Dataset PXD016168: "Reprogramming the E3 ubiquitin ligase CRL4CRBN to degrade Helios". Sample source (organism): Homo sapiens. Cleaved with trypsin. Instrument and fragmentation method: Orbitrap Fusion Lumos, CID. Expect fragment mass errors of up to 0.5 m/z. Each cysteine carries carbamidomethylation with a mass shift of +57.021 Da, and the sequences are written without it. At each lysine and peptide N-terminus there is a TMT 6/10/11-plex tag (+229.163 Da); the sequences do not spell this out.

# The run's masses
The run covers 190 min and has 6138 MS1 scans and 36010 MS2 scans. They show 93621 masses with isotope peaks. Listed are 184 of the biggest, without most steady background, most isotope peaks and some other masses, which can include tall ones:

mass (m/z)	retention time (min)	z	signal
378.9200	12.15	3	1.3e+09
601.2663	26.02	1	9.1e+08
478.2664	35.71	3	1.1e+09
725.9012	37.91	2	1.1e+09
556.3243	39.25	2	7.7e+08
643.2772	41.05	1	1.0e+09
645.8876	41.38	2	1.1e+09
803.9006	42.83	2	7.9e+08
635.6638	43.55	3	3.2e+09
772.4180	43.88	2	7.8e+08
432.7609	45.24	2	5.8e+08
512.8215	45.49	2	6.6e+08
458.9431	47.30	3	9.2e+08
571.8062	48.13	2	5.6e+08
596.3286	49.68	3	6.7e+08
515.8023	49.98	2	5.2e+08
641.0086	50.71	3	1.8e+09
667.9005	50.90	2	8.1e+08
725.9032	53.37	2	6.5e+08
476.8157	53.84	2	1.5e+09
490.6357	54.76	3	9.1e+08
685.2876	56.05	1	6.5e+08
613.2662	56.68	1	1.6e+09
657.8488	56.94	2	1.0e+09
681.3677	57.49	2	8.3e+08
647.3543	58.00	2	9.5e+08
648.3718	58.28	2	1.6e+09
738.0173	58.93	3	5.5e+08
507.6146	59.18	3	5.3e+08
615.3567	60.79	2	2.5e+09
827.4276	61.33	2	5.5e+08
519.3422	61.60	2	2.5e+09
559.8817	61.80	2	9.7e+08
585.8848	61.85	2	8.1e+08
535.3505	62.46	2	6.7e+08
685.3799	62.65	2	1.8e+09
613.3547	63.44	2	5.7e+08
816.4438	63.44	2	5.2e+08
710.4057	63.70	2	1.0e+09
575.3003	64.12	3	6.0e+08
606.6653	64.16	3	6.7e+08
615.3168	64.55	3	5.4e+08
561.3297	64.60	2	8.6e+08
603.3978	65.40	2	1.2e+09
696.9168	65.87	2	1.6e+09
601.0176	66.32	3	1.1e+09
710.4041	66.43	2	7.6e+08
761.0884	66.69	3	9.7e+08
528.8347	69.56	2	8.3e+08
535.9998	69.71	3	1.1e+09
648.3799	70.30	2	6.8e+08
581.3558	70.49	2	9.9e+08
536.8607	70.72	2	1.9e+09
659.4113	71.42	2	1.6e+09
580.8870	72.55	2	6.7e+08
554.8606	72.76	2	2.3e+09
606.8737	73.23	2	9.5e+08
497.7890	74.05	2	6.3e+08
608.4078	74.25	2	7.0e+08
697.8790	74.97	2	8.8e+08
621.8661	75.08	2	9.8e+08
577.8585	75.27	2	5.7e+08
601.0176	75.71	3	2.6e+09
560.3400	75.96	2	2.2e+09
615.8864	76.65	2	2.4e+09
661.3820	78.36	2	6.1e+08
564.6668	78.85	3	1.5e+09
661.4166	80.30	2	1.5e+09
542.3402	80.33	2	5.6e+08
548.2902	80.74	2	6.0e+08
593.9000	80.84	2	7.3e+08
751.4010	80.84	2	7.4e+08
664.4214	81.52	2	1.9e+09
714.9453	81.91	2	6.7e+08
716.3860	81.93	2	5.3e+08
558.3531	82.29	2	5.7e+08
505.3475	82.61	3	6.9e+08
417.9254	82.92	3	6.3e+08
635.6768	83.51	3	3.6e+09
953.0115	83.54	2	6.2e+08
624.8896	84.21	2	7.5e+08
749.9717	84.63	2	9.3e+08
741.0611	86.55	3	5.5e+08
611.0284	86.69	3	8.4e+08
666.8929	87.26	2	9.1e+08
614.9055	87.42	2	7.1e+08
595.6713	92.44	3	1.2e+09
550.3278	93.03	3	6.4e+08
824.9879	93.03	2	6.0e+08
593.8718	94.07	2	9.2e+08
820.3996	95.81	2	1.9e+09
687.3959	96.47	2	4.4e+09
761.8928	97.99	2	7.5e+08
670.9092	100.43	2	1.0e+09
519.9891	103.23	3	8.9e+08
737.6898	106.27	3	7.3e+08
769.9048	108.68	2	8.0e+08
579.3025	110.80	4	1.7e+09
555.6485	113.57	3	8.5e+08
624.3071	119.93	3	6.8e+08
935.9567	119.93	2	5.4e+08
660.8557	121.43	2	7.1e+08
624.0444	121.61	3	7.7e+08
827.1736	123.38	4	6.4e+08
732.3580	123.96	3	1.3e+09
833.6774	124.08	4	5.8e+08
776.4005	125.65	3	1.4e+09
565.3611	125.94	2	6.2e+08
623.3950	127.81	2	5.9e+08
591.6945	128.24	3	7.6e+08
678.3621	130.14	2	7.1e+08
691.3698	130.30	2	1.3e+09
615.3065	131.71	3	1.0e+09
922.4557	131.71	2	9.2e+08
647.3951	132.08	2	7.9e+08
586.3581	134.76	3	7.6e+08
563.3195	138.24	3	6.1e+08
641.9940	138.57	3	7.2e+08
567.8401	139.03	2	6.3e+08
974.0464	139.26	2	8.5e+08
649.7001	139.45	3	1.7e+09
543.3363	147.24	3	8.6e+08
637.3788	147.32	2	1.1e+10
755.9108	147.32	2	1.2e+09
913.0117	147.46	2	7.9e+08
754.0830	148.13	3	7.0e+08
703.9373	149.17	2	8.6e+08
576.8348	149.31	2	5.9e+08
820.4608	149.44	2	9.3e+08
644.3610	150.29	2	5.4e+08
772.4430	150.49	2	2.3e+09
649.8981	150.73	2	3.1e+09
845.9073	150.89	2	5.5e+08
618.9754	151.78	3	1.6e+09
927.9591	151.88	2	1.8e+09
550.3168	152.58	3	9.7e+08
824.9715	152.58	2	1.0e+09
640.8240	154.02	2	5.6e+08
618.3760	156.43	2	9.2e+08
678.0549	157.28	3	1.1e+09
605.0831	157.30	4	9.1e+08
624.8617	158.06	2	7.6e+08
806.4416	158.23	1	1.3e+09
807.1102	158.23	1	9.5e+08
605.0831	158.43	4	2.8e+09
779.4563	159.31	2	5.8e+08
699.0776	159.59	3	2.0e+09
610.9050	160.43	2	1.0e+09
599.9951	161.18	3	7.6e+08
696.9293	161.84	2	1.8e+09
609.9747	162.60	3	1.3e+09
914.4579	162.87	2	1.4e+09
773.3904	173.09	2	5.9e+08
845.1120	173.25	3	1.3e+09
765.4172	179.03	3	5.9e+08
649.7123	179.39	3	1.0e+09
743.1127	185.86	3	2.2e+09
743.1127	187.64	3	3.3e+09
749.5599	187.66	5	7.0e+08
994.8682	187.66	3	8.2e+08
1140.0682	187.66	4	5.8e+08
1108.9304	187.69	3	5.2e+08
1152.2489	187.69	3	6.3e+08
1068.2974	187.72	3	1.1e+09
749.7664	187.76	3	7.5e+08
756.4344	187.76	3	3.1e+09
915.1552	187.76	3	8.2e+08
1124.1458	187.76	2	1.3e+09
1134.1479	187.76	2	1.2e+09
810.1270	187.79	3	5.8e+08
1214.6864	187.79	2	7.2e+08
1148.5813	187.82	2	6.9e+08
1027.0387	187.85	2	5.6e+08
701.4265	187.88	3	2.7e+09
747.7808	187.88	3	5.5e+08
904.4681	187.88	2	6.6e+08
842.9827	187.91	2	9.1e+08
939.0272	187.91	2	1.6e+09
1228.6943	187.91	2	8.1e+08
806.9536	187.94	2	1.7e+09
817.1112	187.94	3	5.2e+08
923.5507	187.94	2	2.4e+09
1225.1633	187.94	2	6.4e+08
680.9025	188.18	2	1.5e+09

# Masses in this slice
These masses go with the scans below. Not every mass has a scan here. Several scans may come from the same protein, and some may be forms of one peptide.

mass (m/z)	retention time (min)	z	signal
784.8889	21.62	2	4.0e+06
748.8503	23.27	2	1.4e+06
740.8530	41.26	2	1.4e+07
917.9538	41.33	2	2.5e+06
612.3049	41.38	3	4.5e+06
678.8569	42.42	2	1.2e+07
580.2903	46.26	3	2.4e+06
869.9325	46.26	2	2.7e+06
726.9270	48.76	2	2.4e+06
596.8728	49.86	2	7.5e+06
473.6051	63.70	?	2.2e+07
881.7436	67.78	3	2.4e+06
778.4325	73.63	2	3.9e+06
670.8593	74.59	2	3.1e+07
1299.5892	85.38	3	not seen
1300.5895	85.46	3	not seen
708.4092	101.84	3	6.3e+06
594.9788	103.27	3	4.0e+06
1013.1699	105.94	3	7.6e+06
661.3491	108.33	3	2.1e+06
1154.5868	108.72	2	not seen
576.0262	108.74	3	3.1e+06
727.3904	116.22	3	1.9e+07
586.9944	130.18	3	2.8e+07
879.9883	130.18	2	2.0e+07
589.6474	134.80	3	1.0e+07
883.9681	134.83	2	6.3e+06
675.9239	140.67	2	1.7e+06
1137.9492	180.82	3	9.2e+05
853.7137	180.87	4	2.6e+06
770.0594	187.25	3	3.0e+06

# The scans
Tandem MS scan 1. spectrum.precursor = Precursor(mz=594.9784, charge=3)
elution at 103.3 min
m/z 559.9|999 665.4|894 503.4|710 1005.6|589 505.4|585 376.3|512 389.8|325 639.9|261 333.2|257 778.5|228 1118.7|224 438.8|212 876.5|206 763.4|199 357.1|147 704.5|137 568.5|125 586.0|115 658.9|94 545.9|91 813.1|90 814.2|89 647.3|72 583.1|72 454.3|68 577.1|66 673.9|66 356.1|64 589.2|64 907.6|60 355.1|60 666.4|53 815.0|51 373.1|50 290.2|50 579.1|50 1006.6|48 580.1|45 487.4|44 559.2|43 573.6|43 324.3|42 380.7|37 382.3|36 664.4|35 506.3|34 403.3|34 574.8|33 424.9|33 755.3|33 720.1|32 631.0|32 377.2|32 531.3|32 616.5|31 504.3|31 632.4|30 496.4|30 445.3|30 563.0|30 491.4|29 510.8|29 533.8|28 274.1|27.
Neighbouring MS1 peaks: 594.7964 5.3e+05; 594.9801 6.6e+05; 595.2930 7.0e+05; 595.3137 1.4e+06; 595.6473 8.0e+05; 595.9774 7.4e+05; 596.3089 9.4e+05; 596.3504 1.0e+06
Putative peptide: PGM(ox)TMIEICEK, 0.90; or PGMTM(ox)IEICEK, 0.05
The peaks do not settle the modification site.
From: Methionine aminopeptidase 2 (METAP2, P50579)
Peak labels (first sequence):
333.2,y3²⁺
376.3,y1
377.2,y1 13C
382.3,b5²⁺
389.8,y4²⁺
438.8,b6²⁺
454.3,y5²⁺
487.4,y2-H2O
503.4,a3 or b7²⁺
505.4,y2
506.3,y2 13C
510.8,y6²⁺
531.3,b3
559.9,b8²⁺
632.4,b4
639.9,b9²⁺
665.4,y3
666.4,y3 13C
704.5,b10²⁺
763.4,b5
778.5,y4
876.5,b6
907.6,y5
1005.6,b7
1006.6,b7 13C
1118.7,b8

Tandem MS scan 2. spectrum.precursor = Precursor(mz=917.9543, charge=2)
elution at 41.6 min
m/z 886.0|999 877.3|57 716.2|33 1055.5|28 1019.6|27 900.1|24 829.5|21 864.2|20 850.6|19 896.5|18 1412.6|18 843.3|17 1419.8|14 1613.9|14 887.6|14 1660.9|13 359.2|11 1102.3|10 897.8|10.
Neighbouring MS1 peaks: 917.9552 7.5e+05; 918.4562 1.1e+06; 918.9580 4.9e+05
Putative peptide: EM(ox)NCPETIAQIQR, 0.90
From: Protein O-glucosyltransferase 2 (POGLUT2, Q6UW63)
Peak labels:
359.2,b1
829.5,y7
877.3,b5
1055.5,y9
1419.8,b10
1660.9,b12

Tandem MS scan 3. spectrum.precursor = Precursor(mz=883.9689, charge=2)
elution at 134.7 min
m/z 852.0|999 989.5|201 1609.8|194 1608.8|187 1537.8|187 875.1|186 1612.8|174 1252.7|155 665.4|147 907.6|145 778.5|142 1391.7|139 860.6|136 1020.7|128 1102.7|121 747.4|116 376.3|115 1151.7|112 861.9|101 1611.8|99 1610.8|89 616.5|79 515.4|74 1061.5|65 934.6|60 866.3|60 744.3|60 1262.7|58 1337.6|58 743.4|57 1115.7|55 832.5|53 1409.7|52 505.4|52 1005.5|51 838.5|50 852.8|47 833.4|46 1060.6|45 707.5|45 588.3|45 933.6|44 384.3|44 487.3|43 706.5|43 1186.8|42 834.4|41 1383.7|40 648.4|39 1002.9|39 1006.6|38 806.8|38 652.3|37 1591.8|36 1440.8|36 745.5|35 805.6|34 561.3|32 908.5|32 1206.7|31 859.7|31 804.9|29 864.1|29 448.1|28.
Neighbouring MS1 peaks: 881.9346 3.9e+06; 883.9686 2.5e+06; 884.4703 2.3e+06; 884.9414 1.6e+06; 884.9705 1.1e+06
Compared with scan 1, this peptide measures about 15.99 Da lighter. Shared peaks include that scan's y1, y2, y3, y4 and y5. Moved by the same mass: scan 1's b3 to 515.4, b4 to 616.5, b5 to 747.4, b6 to 860.6, b7 to 989.5.
Putative peptide: PGMTMIEICEK, 0.99
From: Methionine aminopeptidase 2 (METAP2, P50579)
Peak labels:
376.3,y1
384.3,b2
505.4,y2
515.4,b3
588.3,a4
616.5,b4
648.4,y3-NH3
665.4,y3
747.4,b5
778.5,y4
832.5,a6
860.6,b6
875.1,p-H2O²⁺
907.6,y5
908.5,y5 13C
989.5,b7
1020.7,y6
1102.7,b8
1151.7,y7
1252.7,y8
1262.7,b9
1383.7,y9
1391.7,b10
1440.8,y10

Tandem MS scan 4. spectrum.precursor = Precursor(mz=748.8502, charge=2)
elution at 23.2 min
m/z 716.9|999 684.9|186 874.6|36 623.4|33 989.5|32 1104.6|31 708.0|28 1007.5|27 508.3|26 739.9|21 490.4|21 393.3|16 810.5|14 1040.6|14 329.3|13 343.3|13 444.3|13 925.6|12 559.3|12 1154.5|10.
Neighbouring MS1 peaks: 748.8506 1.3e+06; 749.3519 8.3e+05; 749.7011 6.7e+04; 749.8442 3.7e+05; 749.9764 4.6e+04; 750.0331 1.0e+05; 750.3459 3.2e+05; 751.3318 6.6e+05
Putative peptide: LM(ox)PTADDDM(ox)AR, 0.90
From: Ubiquitin carboxyl-terminal hydrolase 24 (USP24, Q9UPU5)
Peak labels:
343.3,b1
393.3,y3
490.4,b2
508.3,y4
623.4,y5
739.9,p-H2O²⁺
874.6,b6
1007.5,y9
1104.6,b8

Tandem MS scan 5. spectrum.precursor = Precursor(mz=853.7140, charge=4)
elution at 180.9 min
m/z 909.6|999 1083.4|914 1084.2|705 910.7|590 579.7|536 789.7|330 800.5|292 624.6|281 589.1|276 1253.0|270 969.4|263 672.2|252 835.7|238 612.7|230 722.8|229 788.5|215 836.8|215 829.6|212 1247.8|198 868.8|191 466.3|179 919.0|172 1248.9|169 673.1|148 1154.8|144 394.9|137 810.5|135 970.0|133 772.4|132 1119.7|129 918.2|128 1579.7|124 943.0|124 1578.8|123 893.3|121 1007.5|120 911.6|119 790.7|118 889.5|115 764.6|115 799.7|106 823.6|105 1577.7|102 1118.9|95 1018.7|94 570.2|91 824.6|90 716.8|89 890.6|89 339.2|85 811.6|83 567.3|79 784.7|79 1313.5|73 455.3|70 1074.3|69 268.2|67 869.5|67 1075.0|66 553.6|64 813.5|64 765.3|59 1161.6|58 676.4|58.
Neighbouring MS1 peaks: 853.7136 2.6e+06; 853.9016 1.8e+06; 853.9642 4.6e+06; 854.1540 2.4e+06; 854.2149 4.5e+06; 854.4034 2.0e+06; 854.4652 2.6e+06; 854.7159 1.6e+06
Putative peptide: LQEPLVPVAAPMPQSGPQPNLETPPQPPPR, 0.90
From: Synaptojanin-1 (SYNJ1, O43426)
Peak labels:
394.9,y7²⁺
455.3,b6²⁺
466.3,y4
553.6,b8²⁺
589.1,b9²⁺
624.6,b10²⁺
672.2,y12²⁺
784.7,y14²⁺
788.5,y7
810.5,b5
811.6,b5 13C
889.5,y8
909.6,b6
910.7,b6 13C
969.4,y18²⁺
1018.7,y9
1074.3,y20-H2O²⁺
1083.4,y20²⁺
1118.9,y21²⁺
1247.8,b10
1248.9,b10 13C

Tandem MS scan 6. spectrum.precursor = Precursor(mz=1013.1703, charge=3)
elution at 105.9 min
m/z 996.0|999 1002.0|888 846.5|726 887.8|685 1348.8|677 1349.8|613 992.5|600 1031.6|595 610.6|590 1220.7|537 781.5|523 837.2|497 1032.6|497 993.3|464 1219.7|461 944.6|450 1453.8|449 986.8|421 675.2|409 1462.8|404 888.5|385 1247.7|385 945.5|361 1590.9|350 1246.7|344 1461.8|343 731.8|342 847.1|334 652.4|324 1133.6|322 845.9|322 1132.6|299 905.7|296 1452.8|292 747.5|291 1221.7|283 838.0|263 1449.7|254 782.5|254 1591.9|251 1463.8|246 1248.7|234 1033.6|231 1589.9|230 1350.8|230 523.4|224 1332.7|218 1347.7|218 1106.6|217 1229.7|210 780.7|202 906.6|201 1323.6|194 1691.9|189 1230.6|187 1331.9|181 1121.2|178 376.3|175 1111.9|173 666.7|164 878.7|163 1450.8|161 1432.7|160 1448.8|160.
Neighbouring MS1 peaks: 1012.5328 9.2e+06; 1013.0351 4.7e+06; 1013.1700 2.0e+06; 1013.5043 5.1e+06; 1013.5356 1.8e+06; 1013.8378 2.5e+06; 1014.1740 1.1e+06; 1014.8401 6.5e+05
Putative peptide: TSSLESASNIELQTTNTSYEEM(ox)K, 0.99
From: Lipopolysaccharide-responsive and beige-like anchor protein (LRBA, P50851)
Peak labels:
376.3,y1
523.4,y2
652.4,y3
675.2,b11²⁺
731.8,b12²⁺
747.5,b5
781.5,y4
782.5,y4 13C
845.9,y12²⁺ or b14²⁺
905.7,b7
906.6,b7 13C
944.6,y5
992.5,b8
993.3,b8 13C
1031.6,y6
1032.6,y6 13C
1106.6,b9
1132.6,y7
1219.7,b10
1229.7,y8-NH3
1230.6,y8-NH3 13C
1246.7,y8
1331.9,b22²⁺
1347.7,y9
1348.8,b11
1349.8,b11 13C
1448.8,y10
1461.8,b12
1589.9,b13

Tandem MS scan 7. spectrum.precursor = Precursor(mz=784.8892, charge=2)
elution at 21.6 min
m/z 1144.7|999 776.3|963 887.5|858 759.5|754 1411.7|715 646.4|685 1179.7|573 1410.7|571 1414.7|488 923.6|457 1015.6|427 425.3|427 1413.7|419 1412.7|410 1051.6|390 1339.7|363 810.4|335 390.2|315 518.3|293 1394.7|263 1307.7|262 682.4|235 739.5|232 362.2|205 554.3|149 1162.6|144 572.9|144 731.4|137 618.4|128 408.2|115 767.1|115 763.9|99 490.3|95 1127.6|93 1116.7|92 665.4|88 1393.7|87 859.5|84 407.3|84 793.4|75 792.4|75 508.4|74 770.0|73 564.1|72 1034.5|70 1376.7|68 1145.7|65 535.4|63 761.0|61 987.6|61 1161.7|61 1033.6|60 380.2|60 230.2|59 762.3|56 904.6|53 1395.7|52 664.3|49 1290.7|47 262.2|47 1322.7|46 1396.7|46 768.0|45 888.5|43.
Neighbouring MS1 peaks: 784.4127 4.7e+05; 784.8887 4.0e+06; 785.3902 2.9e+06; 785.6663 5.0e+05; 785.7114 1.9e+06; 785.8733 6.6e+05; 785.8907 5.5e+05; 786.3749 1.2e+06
Putative peptide: CQQLQQEYSR, 0.99
From: CDK5 regulatory subunit-associated protein 3 (CDK5RAP3, Q96JB5)
Peak labels:
262.2,y2
362.2,a1
390.2,b1
407.3,y3-H2O
408.2,y3-NH3
425.3,y3
490.3,a2
518.3,b2
554.3,y4
618.4,a3
646.4,b3
664.3,y5-H2O
665.4,y5-NH3
682.4,y5
731.4,a4
759.5,b4
776.3,p-H2O²⁺
792.4,y6-H2O
793.4,y6-NH3
810.4,y6
859.5,a5
887.5,b5
888.5,b5 13C
923.6,y7
987.6,a6
1015.6,b6
1033.6,y8-H2O
1034.5,y8-NH3
1051.6,y8
1116.7,a7
1127.6,b7-NH3
1144.7,b7
1145.7,b7 13C
1161.7,y9-H2O
1162.6,y9-NH3
1179.7,y9
1290.7,b8-NH3
1307.7,b8
1376.7,b9-H2O
1394.7,b9
1395.7,b9 13C

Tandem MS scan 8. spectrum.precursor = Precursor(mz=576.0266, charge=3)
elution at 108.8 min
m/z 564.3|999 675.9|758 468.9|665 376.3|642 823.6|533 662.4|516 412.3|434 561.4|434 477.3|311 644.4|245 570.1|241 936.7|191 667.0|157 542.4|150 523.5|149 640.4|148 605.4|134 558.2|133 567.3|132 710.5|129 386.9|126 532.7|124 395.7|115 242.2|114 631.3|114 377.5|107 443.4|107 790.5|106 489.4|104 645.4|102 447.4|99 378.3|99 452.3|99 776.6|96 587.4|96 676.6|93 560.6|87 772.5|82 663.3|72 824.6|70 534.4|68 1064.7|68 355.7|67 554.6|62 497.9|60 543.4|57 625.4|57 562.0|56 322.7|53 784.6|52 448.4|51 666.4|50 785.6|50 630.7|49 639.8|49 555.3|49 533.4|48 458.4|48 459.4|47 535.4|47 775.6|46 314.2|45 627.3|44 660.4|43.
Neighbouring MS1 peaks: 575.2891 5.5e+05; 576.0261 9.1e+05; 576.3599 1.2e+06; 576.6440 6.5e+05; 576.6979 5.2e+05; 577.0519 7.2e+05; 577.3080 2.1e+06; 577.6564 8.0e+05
Putative peptide: QLAPAILQGQTK, 0.99
From: CDK5 regulatory subunit-associated protein 3 (CDK5RAP3, Q96JB5)
Peak labels:
376.3,y1
377.5,y1 13C
395.7,y5²⁺
412.3,b6²⁺
443.4,a2 or y6-H2O²⁺
452.3,y6²⁺
468.9,b7²⁺
477.3,y2
542.4,b3
543.4,b3 13C
561.4,b9²⁺
570.1,p-H2O³⁺
587.4,y3-H2O
605.4,y3
625.4,b10²⁺
644.4,y4-H2O
662.4,y4
663.3,y4 13C
667.0,b11-H2O²⁺
675.9,b11²⁺
710.5,b5
772.5,y5-H2O
790.5,y5
823.6,b6
824.6,b6 13C
936.7,b7
1064.7,b8

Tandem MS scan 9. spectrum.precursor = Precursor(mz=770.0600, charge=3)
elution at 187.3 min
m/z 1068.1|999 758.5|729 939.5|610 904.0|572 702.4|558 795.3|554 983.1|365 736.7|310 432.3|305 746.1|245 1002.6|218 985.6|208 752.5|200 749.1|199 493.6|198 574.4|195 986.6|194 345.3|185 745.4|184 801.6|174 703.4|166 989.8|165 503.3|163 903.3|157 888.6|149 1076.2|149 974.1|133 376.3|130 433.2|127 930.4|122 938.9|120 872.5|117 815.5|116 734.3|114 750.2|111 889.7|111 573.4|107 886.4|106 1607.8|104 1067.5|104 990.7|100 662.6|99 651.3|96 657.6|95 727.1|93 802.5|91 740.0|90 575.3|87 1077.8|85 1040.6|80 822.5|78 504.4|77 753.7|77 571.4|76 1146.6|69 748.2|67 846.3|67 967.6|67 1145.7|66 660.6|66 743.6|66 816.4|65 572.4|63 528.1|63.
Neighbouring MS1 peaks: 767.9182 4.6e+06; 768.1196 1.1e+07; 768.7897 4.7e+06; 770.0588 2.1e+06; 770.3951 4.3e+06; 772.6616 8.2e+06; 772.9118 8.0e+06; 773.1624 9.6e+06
Putative peptide: VDEEIGLCSSTSVQAASGIR, 0.99
From: Lipopolysaccharide-responsive and beige-like anchor protein (LRBA, P50851)
Peak labels:
345.3,y3
432.3,y4
493.6,b7²⁺
503.3,y5
574.4,y6
575.3,y6 13C
660.6,b10²⁺
662.6,y13²⁺
702.4,y7 or b4
745.4,b12-H2O²⁺
795.3,b13-H2O²⁺ or y16-H2O²⁺
801.6,y8
802.5,y8 13C
815.5,b5
816.4,b5 13C
872.5,b6
888.6,y9
938.9,b16²⁺
967.6,b7-H2O
985.6,b7
1067.5,b19²⁺
1146.6,y12-NH3

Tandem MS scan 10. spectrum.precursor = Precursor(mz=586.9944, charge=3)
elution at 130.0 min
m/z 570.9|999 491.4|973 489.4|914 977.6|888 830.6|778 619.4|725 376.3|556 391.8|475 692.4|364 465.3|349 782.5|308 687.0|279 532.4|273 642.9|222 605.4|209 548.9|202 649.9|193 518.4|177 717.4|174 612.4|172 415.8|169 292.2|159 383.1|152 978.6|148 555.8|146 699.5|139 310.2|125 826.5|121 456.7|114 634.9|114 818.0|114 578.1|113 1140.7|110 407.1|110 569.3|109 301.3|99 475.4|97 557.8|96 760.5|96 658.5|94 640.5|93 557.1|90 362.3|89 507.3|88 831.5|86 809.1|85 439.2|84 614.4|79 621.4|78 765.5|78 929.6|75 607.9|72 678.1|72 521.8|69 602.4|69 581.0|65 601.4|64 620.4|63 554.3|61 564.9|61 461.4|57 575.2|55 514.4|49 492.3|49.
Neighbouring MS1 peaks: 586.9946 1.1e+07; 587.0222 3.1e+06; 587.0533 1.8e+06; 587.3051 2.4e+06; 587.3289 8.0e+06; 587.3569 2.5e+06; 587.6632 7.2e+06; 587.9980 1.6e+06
Putative peptide: TLDSALFYQDK, 0.99
From: Ubiquitin carboxyl-terminal hydrolase 24 (USP24, Q9UPU5)
Peak labels:
310.2,y3²⁺
376.3,y1
391.8,y4²⁺
415.8,b6²⁺
465.3,y5²⁺
489.4,b7²⁺
491.4,y2
492.3,y2 13C
521.8,y6²⁺
570.9,b8²⁺
581.0,p-H2O³⁺
601.4,y3-H2O
602.4,y3-NH3
619.4,y3
620.4,y3 13C
634.9,b9²⁺
658.5,y9²⁺
692.4,b10²⁺
717.4,b5
765.5,y4-NH3
782.5,y4
830.6,b6
831.5,b6 13C
929.6,y5
977.6,b7
978.6,b7 13C
1140.7,b8

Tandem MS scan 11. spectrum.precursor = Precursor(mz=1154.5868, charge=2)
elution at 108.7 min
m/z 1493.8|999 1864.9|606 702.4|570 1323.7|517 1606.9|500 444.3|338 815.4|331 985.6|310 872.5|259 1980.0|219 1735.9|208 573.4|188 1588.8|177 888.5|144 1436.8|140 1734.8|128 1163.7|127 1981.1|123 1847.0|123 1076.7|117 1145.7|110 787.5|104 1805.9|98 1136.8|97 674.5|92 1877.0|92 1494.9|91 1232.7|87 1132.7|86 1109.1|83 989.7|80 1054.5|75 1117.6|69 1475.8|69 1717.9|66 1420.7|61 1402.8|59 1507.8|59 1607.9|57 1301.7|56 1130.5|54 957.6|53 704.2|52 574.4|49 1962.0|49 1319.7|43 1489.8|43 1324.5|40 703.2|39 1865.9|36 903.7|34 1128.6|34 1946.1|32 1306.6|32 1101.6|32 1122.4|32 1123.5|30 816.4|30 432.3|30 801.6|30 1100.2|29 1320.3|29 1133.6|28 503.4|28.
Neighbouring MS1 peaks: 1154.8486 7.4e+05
The same neutral mass as scan 9, in a different charge state, but 79 min earlier. The peaks in common include scan 9's b5, b6, b7, y4, y5, y6, y8 and y9.
Putative peptide: VDEEIGLCSSTSVQAASGIR, 0.99
From: Lipopolysaccharide-responsive and beige-like anchor protein (LRBA, P50851)
Peak labels:
432.3,y4
444.3,b2
503.4,y5
573.4,b3
574.4,y6
674.5,a4
702.4,b4 or y7
787.5,a5
801.6,y8
815.4,b5
816.4,b5 13C
872.5,b6
888.5,y9
957.6,a7
985.6,b7
989.7,y10
1076.7,y11
1117.6,a8
1128.6,b8-NH3
1163.7,y12
1232.7,b9
1301.7,b10-H2O
1306.6,y13-NH3
1319.7,b10
1323.7,y13
1402.8,b11-H2O
1420.7,b11
1436.8,y14
1475.8,y15-H2O
1489.8,b12-H2O
1493.8,y15
1494.9,y15 13C
1507.8,b12
1588.8,b13-H2O or y16-H2O
1606.9,y16
1607.9,y16 13C
1734.8,b14
1735.9,y17
1805.9,b15
1847.0,y18-H2O
1864.9,y18
1865.9,y18 13C
1877.0,b16
1946.1,b17-H2O
1962.0,y19-H2O
1980.0,y19
1981.1,y19 13C

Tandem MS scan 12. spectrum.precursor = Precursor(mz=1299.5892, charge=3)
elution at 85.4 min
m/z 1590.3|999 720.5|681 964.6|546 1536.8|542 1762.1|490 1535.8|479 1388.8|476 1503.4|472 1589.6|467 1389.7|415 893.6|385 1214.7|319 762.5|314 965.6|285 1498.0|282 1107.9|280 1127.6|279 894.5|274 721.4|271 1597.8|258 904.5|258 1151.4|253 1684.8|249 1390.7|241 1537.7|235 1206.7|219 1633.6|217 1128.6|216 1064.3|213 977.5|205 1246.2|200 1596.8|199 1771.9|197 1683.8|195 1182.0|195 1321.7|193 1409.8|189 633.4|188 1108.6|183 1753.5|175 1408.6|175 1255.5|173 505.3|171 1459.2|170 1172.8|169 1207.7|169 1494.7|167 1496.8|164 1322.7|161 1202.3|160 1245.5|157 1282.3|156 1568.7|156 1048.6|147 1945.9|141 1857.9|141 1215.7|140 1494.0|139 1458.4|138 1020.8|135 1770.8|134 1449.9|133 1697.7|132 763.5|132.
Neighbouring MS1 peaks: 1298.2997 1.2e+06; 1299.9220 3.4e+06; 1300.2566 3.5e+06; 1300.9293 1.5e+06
Putative peptide: TSGSGTPSGSSADSSTSSSSSSSGVFSSSYAMEQEK, 0.99
From: Ubiquitin carboxyl-terminal hydrolase 24 (USP24, Q9UPU5)
Peak labels:
505.3,y2
633.4,y3
720.5,b6
721.4,b6 13C
762.5,y4
763.5,y4 13C
893.6,y5
894.5,y5 13C
904.5,b8
964.6,y6
965.6,y6 13C
1020.8,y17²⁺
1048.6,b10
1064.3,y18²⁺
1107.9,y19²⁺
1127.6,y7
1128.6,y7 13C
1151.4,y20²⁺
1172.8,b25-H2O²⁺
1182.0,b25²⁺
1206.7,b12
1207.7,b12 13C
1214.7,y8
1215.7,y8 13C
1245.5,y22²⁺
1246.2,b26-H2O²⁺
1255.5,b26²⁺
1321.7,b13
1322.7,b13 13C
1388.8,y10
1389.7,y10 13C
1408.6,b14
1409.8,b14 13C
1458.4,b30-H2O²⁺
1535.8,y11
1536.8,y11 13C
1589.6,y30²⁺
1596.8,b16
1683.8,b17
1684.8,b17 13C
1770.8,b18
1857.9,b19

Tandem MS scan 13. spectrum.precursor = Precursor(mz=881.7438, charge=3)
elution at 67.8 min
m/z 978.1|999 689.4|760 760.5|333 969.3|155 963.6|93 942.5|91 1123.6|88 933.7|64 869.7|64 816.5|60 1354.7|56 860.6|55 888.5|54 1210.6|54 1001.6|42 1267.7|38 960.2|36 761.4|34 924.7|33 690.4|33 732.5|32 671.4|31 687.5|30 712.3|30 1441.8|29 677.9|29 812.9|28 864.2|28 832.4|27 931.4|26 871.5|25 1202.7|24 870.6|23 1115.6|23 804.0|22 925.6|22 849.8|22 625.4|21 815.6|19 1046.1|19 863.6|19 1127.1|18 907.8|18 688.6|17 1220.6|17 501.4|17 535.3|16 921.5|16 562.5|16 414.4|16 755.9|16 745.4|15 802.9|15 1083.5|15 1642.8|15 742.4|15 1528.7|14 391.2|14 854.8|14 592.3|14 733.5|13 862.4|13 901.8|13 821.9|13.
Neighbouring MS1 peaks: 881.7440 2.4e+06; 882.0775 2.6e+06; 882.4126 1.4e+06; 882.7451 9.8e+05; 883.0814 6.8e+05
Putative peptide: LASGEEFCSGSSSNLQAPGGSSER, 0.99
From: Methylcytosine dioxygenase TET2 (TET2, Q6N021)
Peak labels:
414.4,b2
671.4,y7-H2O
687.5,b5
688.6,b5 13C
689.4,y7
690.4,y7 13C
712.3,b12-H2O²⁺
760.5,y8
761.4,y8 13C
812.9,b14-H2O²⁺
816.5,b6
871.5,y9-NH3
888.5,y9
933.7,b16-H2O²⁺
942.5,b16²⁺
963.6,b7
969.3,b17-H2O²⁺
978.1,b17²⁺
1001.6,y10
1123.6,b8
1202.7,y12
1210.6,b9
1267.7,b10
1354.7,b11
1441.8,b12
1642.8,b14

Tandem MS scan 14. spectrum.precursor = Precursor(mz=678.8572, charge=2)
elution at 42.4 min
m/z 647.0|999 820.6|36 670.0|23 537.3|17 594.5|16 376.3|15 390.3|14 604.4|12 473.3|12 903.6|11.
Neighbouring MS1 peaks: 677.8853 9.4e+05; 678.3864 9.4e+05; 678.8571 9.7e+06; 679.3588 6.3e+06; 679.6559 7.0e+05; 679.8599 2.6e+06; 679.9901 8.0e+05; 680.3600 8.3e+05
Putative peptide: CM(ox)PEAFK, 0.90
From: Ubiquitin carboxyl-terminal hydrolase 24 (USP24, Q9UPU5)
Peak labels:
376.3,y1
390.3,b1
537.3,b2
594.5,y3
670.0,p-H2O²⁺
820.6,y5

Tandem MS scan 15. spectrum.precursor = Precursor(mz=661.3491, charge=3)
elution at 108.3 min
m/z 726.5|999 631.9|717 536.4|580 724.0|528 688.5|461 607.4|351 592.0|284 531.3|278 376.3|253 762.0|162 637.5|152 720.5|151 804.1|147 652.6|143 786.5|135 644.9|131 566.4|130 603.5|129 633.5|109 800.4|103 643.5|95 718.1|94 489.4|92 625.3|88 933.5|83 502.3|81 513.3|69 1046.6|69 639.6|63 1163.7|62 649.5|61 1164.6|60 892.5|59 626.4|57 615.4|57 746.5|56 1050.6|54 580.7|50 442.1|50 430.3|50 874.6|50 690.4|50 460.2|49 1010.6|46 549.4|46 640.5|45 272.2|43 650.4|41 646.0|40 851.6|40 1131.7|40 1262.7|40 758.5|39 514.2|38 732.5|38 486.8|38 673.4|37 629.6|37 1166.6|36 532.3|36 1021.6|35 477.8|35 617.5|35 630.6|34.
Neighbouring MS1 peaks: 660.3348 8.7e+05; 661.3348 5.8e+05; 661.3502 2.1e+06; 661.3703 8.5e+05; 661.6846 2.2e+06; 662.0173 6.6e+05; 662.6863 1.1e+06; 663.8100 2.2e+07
Putative peptide: NSIAMQEQMLACK, 0.90
From: Lipopolysaccharide-responsive and beige-like anchor protein (LRBA, P50851)
Peak labels:
376.3,y1
502.3,b7²⁺
536.4,y2
566.4,b8²⁺
607.4,y3
615.4,b4
631.9,b9²⁺
688.5,b10²⁺
720.5,y4
724.0,b11²⁺
746.5,b5
804.1,b12²⁺
851.6,y5
874.6,b6
1131.7,b8
1262.7,b9

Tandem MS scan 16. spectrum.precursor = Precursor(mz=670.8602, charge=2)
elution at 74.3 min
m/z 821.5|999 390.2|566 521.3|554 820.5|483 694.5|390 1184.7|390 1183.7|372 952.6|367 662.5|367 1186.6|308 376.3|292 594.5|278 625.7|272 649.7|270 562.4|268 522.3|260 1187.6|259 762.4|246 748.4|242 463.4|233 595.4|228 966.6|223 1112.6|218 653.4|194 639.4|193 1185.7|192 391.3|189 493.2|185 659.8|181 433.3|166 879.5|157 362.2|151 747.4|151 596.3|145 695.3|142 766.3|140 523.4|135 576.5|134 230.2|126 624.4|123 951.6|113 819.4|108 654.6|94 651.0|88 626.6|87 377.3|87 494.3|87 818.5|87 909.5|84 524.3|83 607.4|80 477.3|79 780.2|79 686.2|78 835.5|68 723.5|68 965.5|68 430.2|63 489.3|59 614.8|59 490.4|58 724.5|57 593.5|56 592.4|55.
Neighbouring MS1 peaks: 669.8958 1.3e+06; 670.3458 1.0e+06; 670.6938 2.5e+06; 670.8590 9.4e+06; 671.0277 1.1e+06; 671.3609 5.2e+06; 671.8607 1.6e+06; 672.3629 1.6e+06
Compared with scan 14, the neutral mass is about 15.99 Da lighter. Shared peaks include scan 14's b1, y1, y3 and y5. Moved by the same mass: scan 14's b2 to 521.3.
Putative peptide: CMPEAFK, 0.99
From: Ubiquitin carboxyl-terminal hydrolase 24 (USP24, Q9UPU5)
Peak labels:
362.2,a1
376.3,y1
377.3,y1 13C
390.2,b1
391.3,b1 13C
493.2,a2
521.3,b2
522.3,b2 13C
523.4,y2
576.5,y3-H2O
594.5,y3
723.5,y4
747.4,b4
818.5,b5
820.5,y5
951.6,y6
965.5,b6

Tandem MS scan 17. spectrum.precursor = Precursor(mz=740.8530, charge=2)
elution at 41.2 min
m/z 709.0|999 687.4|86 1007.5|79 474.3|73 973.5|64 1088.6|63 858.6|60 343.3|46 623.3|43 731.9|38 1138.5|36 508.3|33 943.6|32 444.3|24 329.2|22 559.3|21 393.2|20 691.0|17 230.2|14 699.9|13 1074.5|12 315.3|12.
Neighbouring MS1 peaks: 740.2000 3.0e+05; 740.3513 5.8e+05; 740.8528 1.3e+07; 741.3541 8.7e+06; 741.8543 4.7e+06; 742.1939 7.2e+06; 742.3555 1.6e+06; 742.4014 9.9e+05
Against scan 4, the neutral mass is about 15.99 Da lighter. The peaks in common include scan 4's b1, y3, y4, y5 and y9. Moved by the same mass: scan 4's b2 to 474.3, b6 to 858.6, b8 to 1088.6.
Putative peptide: LMPTADDDM(ox)AR, 0.99
From: Ubiquitin carboxyl-terminal hydrolase 24 (USP24, Q9UPU5)
Peak labels:
315.3,a1
343.3,b1
393.2,y3
474.3,b2
508.3,y4
623.3,y5
731.9,p-H2O²⁺
858.6,b6
973.5,b7
1007.5,y9
1088.6,b8
1138.5,y10

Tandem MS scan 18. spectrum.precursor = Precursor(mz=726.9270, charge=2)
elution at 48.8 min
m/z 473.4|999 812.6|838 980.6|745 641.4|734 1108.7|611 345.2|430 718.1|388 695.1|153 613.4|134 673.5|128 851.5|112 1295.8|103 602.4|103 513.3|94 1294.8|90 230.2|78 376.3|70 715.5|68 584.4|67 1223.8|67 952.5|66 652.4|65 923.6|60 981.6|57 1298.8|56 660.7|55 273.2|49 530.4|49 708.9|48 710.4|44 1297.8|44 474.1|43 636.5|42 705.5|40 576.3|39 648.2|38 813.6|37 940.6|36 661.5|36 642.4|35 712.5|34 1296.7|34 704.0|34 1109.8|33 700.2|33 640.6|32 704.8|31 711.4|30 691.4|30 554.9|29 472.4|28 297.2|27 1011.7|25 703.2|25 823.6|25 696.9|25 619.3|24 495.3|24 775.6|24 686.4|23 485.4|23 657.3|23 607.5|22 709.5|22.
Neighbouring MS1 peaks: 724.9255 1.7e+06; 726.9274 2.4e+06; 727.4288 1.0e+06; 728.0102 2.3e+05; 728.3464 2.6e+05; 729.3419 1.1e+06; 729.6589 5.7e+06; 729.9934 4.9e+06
Putative peptide: DPAQPLEPK, 0.99
From: Synaptojanin-1 (SYNJ1, O43426)
Peak labels:
345.2,b1
376.3,y1
473.4,y2
485.4,a3
495.3,b3-H2O
513.3,b3
554.9,y8²⁺
584.4,y3-H2O
602.4,y3
613.4,a4
641.4,b4
642.4,b4 13C
715.5,y4
718.1,p-H2O²⁺
812.6,y5
813.6,y5 13C
823.6,a6
851.5,b6
923.6,y6-NH3
940.6,y6
980.6,b7
981.6,b7 13C
1011.7,y7
1108.7,y8
1109.8,y8 13C

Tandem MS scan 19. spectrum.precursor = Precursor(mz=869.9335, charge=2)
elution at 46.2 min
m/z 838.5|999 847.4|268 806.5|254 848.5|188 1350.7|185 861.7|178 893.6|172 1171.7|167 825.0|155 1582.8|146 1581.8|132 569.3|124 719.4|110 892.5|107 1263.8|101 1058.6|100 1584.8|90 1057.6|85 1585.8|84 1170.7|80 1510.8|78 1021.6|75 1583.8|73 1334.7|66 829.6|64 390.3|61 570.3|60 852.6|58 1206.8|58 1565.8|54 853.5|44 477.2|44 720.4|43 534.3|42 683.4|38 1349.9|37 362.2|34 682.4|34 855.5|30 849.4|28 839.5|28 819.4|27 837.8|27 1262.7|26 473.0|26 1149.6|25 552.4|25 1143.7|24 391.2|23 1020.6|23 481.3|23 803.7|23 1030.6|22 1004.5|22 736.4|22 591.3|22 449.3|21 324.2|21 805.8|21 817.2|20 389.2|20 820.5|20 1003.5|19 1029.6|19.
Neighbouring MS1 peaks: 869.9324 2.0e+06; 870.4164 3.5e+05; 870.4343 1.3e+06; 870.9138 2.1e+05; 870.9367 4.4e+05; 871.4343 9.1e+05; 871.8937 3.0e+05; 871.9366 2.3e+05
Putative peptide: CSGGQQPLIYCAR, 0.99
From: BLOC-2 complex member HPS5 (HPS5, Q9UPZ3)
Peak labels:
362.2,a1
389.2,y3-NH3
390.3,b1
449.3,a2
477.2,b2
534.3,b3
569.3,y4
570.3,y4 13C
591.3,b4
682.4,y5
719.4,b5
720.4,b5 13C
847.4,b6
848.5,b6 13C
861.7,p-NH3²⁺
892.5,y7
1003.5,y8-NH3
1020.6,y8
1029.6,a8
1057.6,b8
1170.7,b9
1262.7,y11

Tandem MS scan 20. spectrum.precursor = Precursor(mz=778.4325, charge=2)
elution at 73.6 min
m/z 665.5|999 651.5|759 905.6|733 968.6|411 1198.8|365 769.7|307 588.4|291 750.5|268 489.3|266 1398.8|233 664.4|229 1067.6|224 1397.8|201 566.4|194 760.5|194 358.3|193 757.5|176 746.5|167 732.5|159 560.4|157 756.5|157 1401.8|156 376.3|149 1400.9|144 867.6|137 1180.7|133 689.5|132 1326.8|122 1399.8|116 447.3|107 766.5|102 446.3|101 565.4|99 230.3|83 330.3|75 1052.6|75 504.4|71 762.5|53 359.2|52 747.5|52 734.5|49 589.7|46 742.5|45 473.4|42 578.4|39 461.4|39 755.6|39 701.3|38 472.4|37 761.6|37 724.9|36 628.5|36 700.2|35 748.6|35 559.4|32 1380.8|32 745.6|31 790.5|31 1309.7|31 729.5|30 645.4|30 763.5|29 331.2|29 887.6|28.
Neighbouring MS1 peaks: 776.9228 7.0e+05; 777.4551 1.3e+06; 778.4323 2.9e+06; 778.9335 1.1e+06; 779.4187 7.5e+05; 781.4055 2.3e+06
Putative peptide: QMVTTDFQK, 0.99
From: Proteasome subunit beta type-3 (PSMB3, P49720)
Peak labels:
330.3,a1
358.3,b1
376.3,y1
461.4,a2
472.4,b2-NH3
489.3,b2
504.4,y2
560.4,a3
588.4,b3
651.5,y3
689.5,b4
762.5,a5
766.5,y4
769.7,p-H2O²⁺
790.5,b5
867.6,y5
887.6,b6-H2O
905.6,b6
968.6,y6
1052.6,b7
1067.6,y7
1180.7,b8
1198.8,y8

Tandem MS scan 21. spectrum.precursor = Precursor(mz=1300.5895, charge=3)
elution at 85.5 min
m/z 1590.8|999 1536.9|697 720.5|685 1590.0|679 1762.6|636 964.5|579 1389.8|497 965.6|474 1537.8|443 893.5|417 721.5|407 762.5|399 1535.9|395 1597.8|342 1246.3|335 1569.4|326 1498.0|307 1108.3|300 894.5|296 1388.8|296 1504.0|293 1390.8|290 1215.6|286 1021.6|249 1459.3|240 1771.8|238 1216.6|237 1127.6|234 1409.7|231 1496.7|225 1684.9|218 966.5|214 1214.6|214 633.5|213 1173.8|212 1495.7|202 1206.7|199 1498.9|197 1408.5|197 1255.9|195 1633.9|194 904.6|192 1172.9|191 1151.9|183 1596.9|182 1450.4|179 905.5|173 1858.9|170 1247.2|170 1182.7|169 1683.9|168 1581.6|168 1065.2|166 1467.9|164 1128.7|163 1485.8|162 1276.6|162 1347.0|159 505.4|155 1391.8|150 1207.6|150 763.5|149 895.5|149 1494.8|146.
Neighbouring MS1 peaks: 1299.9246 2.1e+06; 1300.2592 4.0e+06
Putative peptide: TSGSGTPSGSSADSSTSSSSSSSGVFSSSYAMEQEK at M+3, 0.90
From: Ubiquitin carboxyl-terminal hydrolase 24 (USP24, Q9UPU5)
Peak labels:
505.4,y2
633.5,y3
720.5,b6
721.5,b6 13C
762.5,y4
763.5,y4 13C
893.5,y5
894.5,y5 13C
904.6,b8
964.5,y6
1127.6,y7
1128.7,y7 13C
1206.7,b12
1207.6,b12 13C
1214.6,y8
1246.3,b26-H2O²⁺
1388.8,y10
1495.7,b15
1535.9,y11
1596.9,b16
1683.9,b17
1684.9,b17 13C

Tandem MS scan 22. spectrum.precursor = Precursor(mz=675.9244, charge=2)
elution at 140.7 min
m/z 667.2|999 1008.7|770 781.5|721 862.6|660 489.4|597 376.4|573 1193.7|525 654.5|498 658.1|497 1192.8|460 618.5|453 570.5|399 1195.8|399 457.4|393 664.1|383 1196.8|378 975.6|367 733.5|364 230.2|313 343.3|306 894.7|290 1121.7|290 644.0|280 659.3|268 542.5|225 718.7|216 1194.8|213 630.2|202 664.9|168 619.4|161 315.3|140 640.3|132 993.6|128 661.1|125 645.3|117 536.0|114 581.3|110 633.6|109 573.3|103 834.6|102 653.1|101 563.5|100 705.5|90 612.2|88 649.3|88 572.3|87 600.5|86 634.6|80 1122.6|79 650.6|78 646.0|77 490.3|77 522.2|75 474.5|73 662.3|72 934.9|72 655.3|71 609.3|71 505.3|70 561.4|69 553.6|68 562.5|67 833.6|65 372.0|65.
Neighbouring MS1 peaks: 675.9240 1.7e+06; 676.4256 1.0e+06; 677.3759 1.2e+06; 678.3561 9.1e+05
Putative peptide: LNLYELK, 0.99
From: Proteasome subunit beta type-3 (PSMB3, P49720)
Peak labels:
315.3,a1
343.3,b1
376.4,y1
457.4,b2
489.4,y2
490.3,y2 13C
542.5,a3
553.6,b3-NH3
570.5,b3
600.5,y3-H2O
618.5,y3
619.4,y3 13C
667.2,p-H2O²⁺
705.5,a4
733.5,b4
781.5,y4
862.6,b5
894.7,y5
975.6,b6
1008.7,y6

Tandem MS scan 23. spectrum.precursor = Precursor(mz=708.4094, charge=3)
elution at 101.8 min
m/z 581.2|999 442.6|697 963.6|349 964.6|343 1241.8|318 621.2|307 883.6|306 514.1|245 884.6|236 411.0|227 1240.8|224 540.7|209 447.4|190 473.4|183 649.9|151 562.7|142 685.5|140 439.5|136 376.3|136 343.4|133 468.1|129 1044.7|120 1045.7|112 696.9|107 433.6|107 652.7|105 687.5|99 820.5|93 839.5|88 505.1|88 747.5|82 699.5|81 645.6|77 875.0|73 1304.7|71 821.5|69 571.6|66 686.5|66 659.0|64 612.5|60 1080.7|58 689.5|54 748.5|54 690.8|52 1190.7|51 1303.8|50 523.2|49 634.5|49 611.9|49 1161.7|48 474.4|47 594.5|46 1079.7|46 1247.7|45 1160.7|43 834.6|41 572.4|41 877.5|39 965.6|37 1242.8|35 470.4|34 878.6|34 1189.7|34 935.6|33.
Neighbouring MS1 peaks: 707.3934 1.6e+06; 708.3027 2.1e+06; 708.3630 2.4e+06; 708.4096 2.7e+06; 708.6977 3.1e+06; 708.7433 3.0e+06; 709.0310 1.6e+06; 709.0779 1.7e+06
Putative peptide: AQLSVQTSPVPTPDPK, 0.90
From: Synaptojanin-1 (SYNJ1, O43426)
Peak labels:
343.4,y4²⁺
376.3,y1
442.6,y6²⁺
473.4,y2
474.4,y2 13C
514.1,b8-H2O²⁺
540.7,y8²⁺
562.7,b9-H2O²⁺
571.6,b9²⁺
621.2,b10²⁺
634.5,y10²⁺
685.5,y4
686.5,y4 13C
689.5,y11-H2O²⁺
883.6,y6
1044.7,b8
1079.7,y8
1240.8,b10

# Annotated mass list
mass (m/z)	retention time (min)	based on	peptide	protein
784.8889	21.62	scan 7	CQQLQQEYSR	CDK5RAP3
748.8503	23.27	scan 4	LM(ox)PTADDDM(ox)AR	USP24
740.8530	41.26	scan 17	LMPTADDDM(ox)AR	USP24
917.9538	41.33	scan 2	EM(ox)NCPETIAQIQR	POGLUT2
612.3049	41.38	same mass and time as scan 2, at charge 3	EM(ox)NCPETIAQIQR	POGLUT2
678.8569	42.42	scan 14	CM(ox)PEAFK	USP24
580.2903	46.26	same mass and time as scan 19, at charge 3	CSGGQQPLIYCAR	HPS5
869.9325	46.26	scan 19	CSGGQQPLIYCAR	HPS5
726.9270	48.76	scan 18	DPAQPLEPK	SYNJ1
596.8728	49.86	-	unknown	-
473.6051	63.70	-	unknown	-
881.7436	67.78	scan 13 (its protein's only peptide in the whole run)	LASGEEFCSGSSSNLQAPGGSSER	TET2 (rests on one peptide)
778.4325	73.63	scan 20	QMVTTDFQK	PSMB3
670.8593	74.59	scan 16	CMPEAFK	USP24
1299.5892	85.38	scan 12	TSGSGTPSGSSADSSTSSSSSSSGVFSSSYAMEQEK	USP24
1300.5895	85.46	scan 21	TSGSGTPSGSSADSSTSSSSSSSGVFSSSYAMEQEK at M+3	USP24
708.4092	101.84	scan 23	AQLSVQTSPVPTPDPK	SYNJ1
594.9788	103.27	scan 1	PGM(ox)TMIEICEK (site uncertain)	METAP2
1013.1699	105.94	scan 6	TSSLESASNIELQTTNTSYEEM(ox)K	LRBA
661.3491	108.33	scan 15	NSIAMQEQMLACK	LRBA
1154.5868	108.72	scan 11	VDEEIGLCSSTSVQAASGIR	LRBA
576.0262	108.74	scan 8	QLAPAILQGQTK	CDK5RAP3
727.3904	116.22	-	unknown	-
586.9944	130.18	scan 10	TLDSALFYQDK	USP24
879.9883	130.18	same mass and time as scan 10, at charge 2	TLDSALFYQDK	USP24
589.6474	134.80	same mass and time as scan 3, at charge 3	PGMTMIEICEK	METAP2
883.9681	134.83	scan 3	PGMTMIEICEK	METAP2
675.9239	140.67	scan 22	LNLYELK	PSMB3
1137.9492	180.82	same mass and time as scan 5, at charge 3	LQEPLVPVAAPMPQSGPQPNLETPPQPPPR	SYNJ1
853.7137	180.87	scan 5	LQEPLVPVAAPMPQSGPQPNLETPPQPPPR	SYNJ1
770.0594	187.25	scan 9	VDEEIGLCSSTSVQAASGIR	LRBA

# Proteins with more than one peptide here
- Scans 4, 10, 12, 14, 16, 17 and 21: 4 peptides of Ubiquitin carboxyl-terminal hydrolase 24 (USP24, Q9UPU5). These scans cover residues 179-185, 1034-1069, 1185-1195 and 2245-2255 of its 2620 residues.
- Scans 5, 18 and 23: 3 peptides of Synaptojanin-1 (SYNJ1, O43426). These scans cover residues 1098-1106, 1260-1289 and 1338-1353 of its 1573 residues.
- Scans 6, 9, 11 and 15: 3 peptides of Lipopolysaccharide-responsive and beige-like anchor protein (LRBA, P50851). These scans cover residues 511-523, 943-962 and 998-1020 of its 2863 residues.
- Scans 7 and 8: 2 peptides of CDK5 regulatory subunit-associated protein 3 (CDK5RAP3, Q96JB5). These scans cover residues 136-145 and 384-395 of its 506 residues.
- Scans 20 and 22: 2 peptides of Proteasome subunit beta type-3 (PSMB3, P49720). These scans cover residues 33-41 and 71-77 of its 205 residues.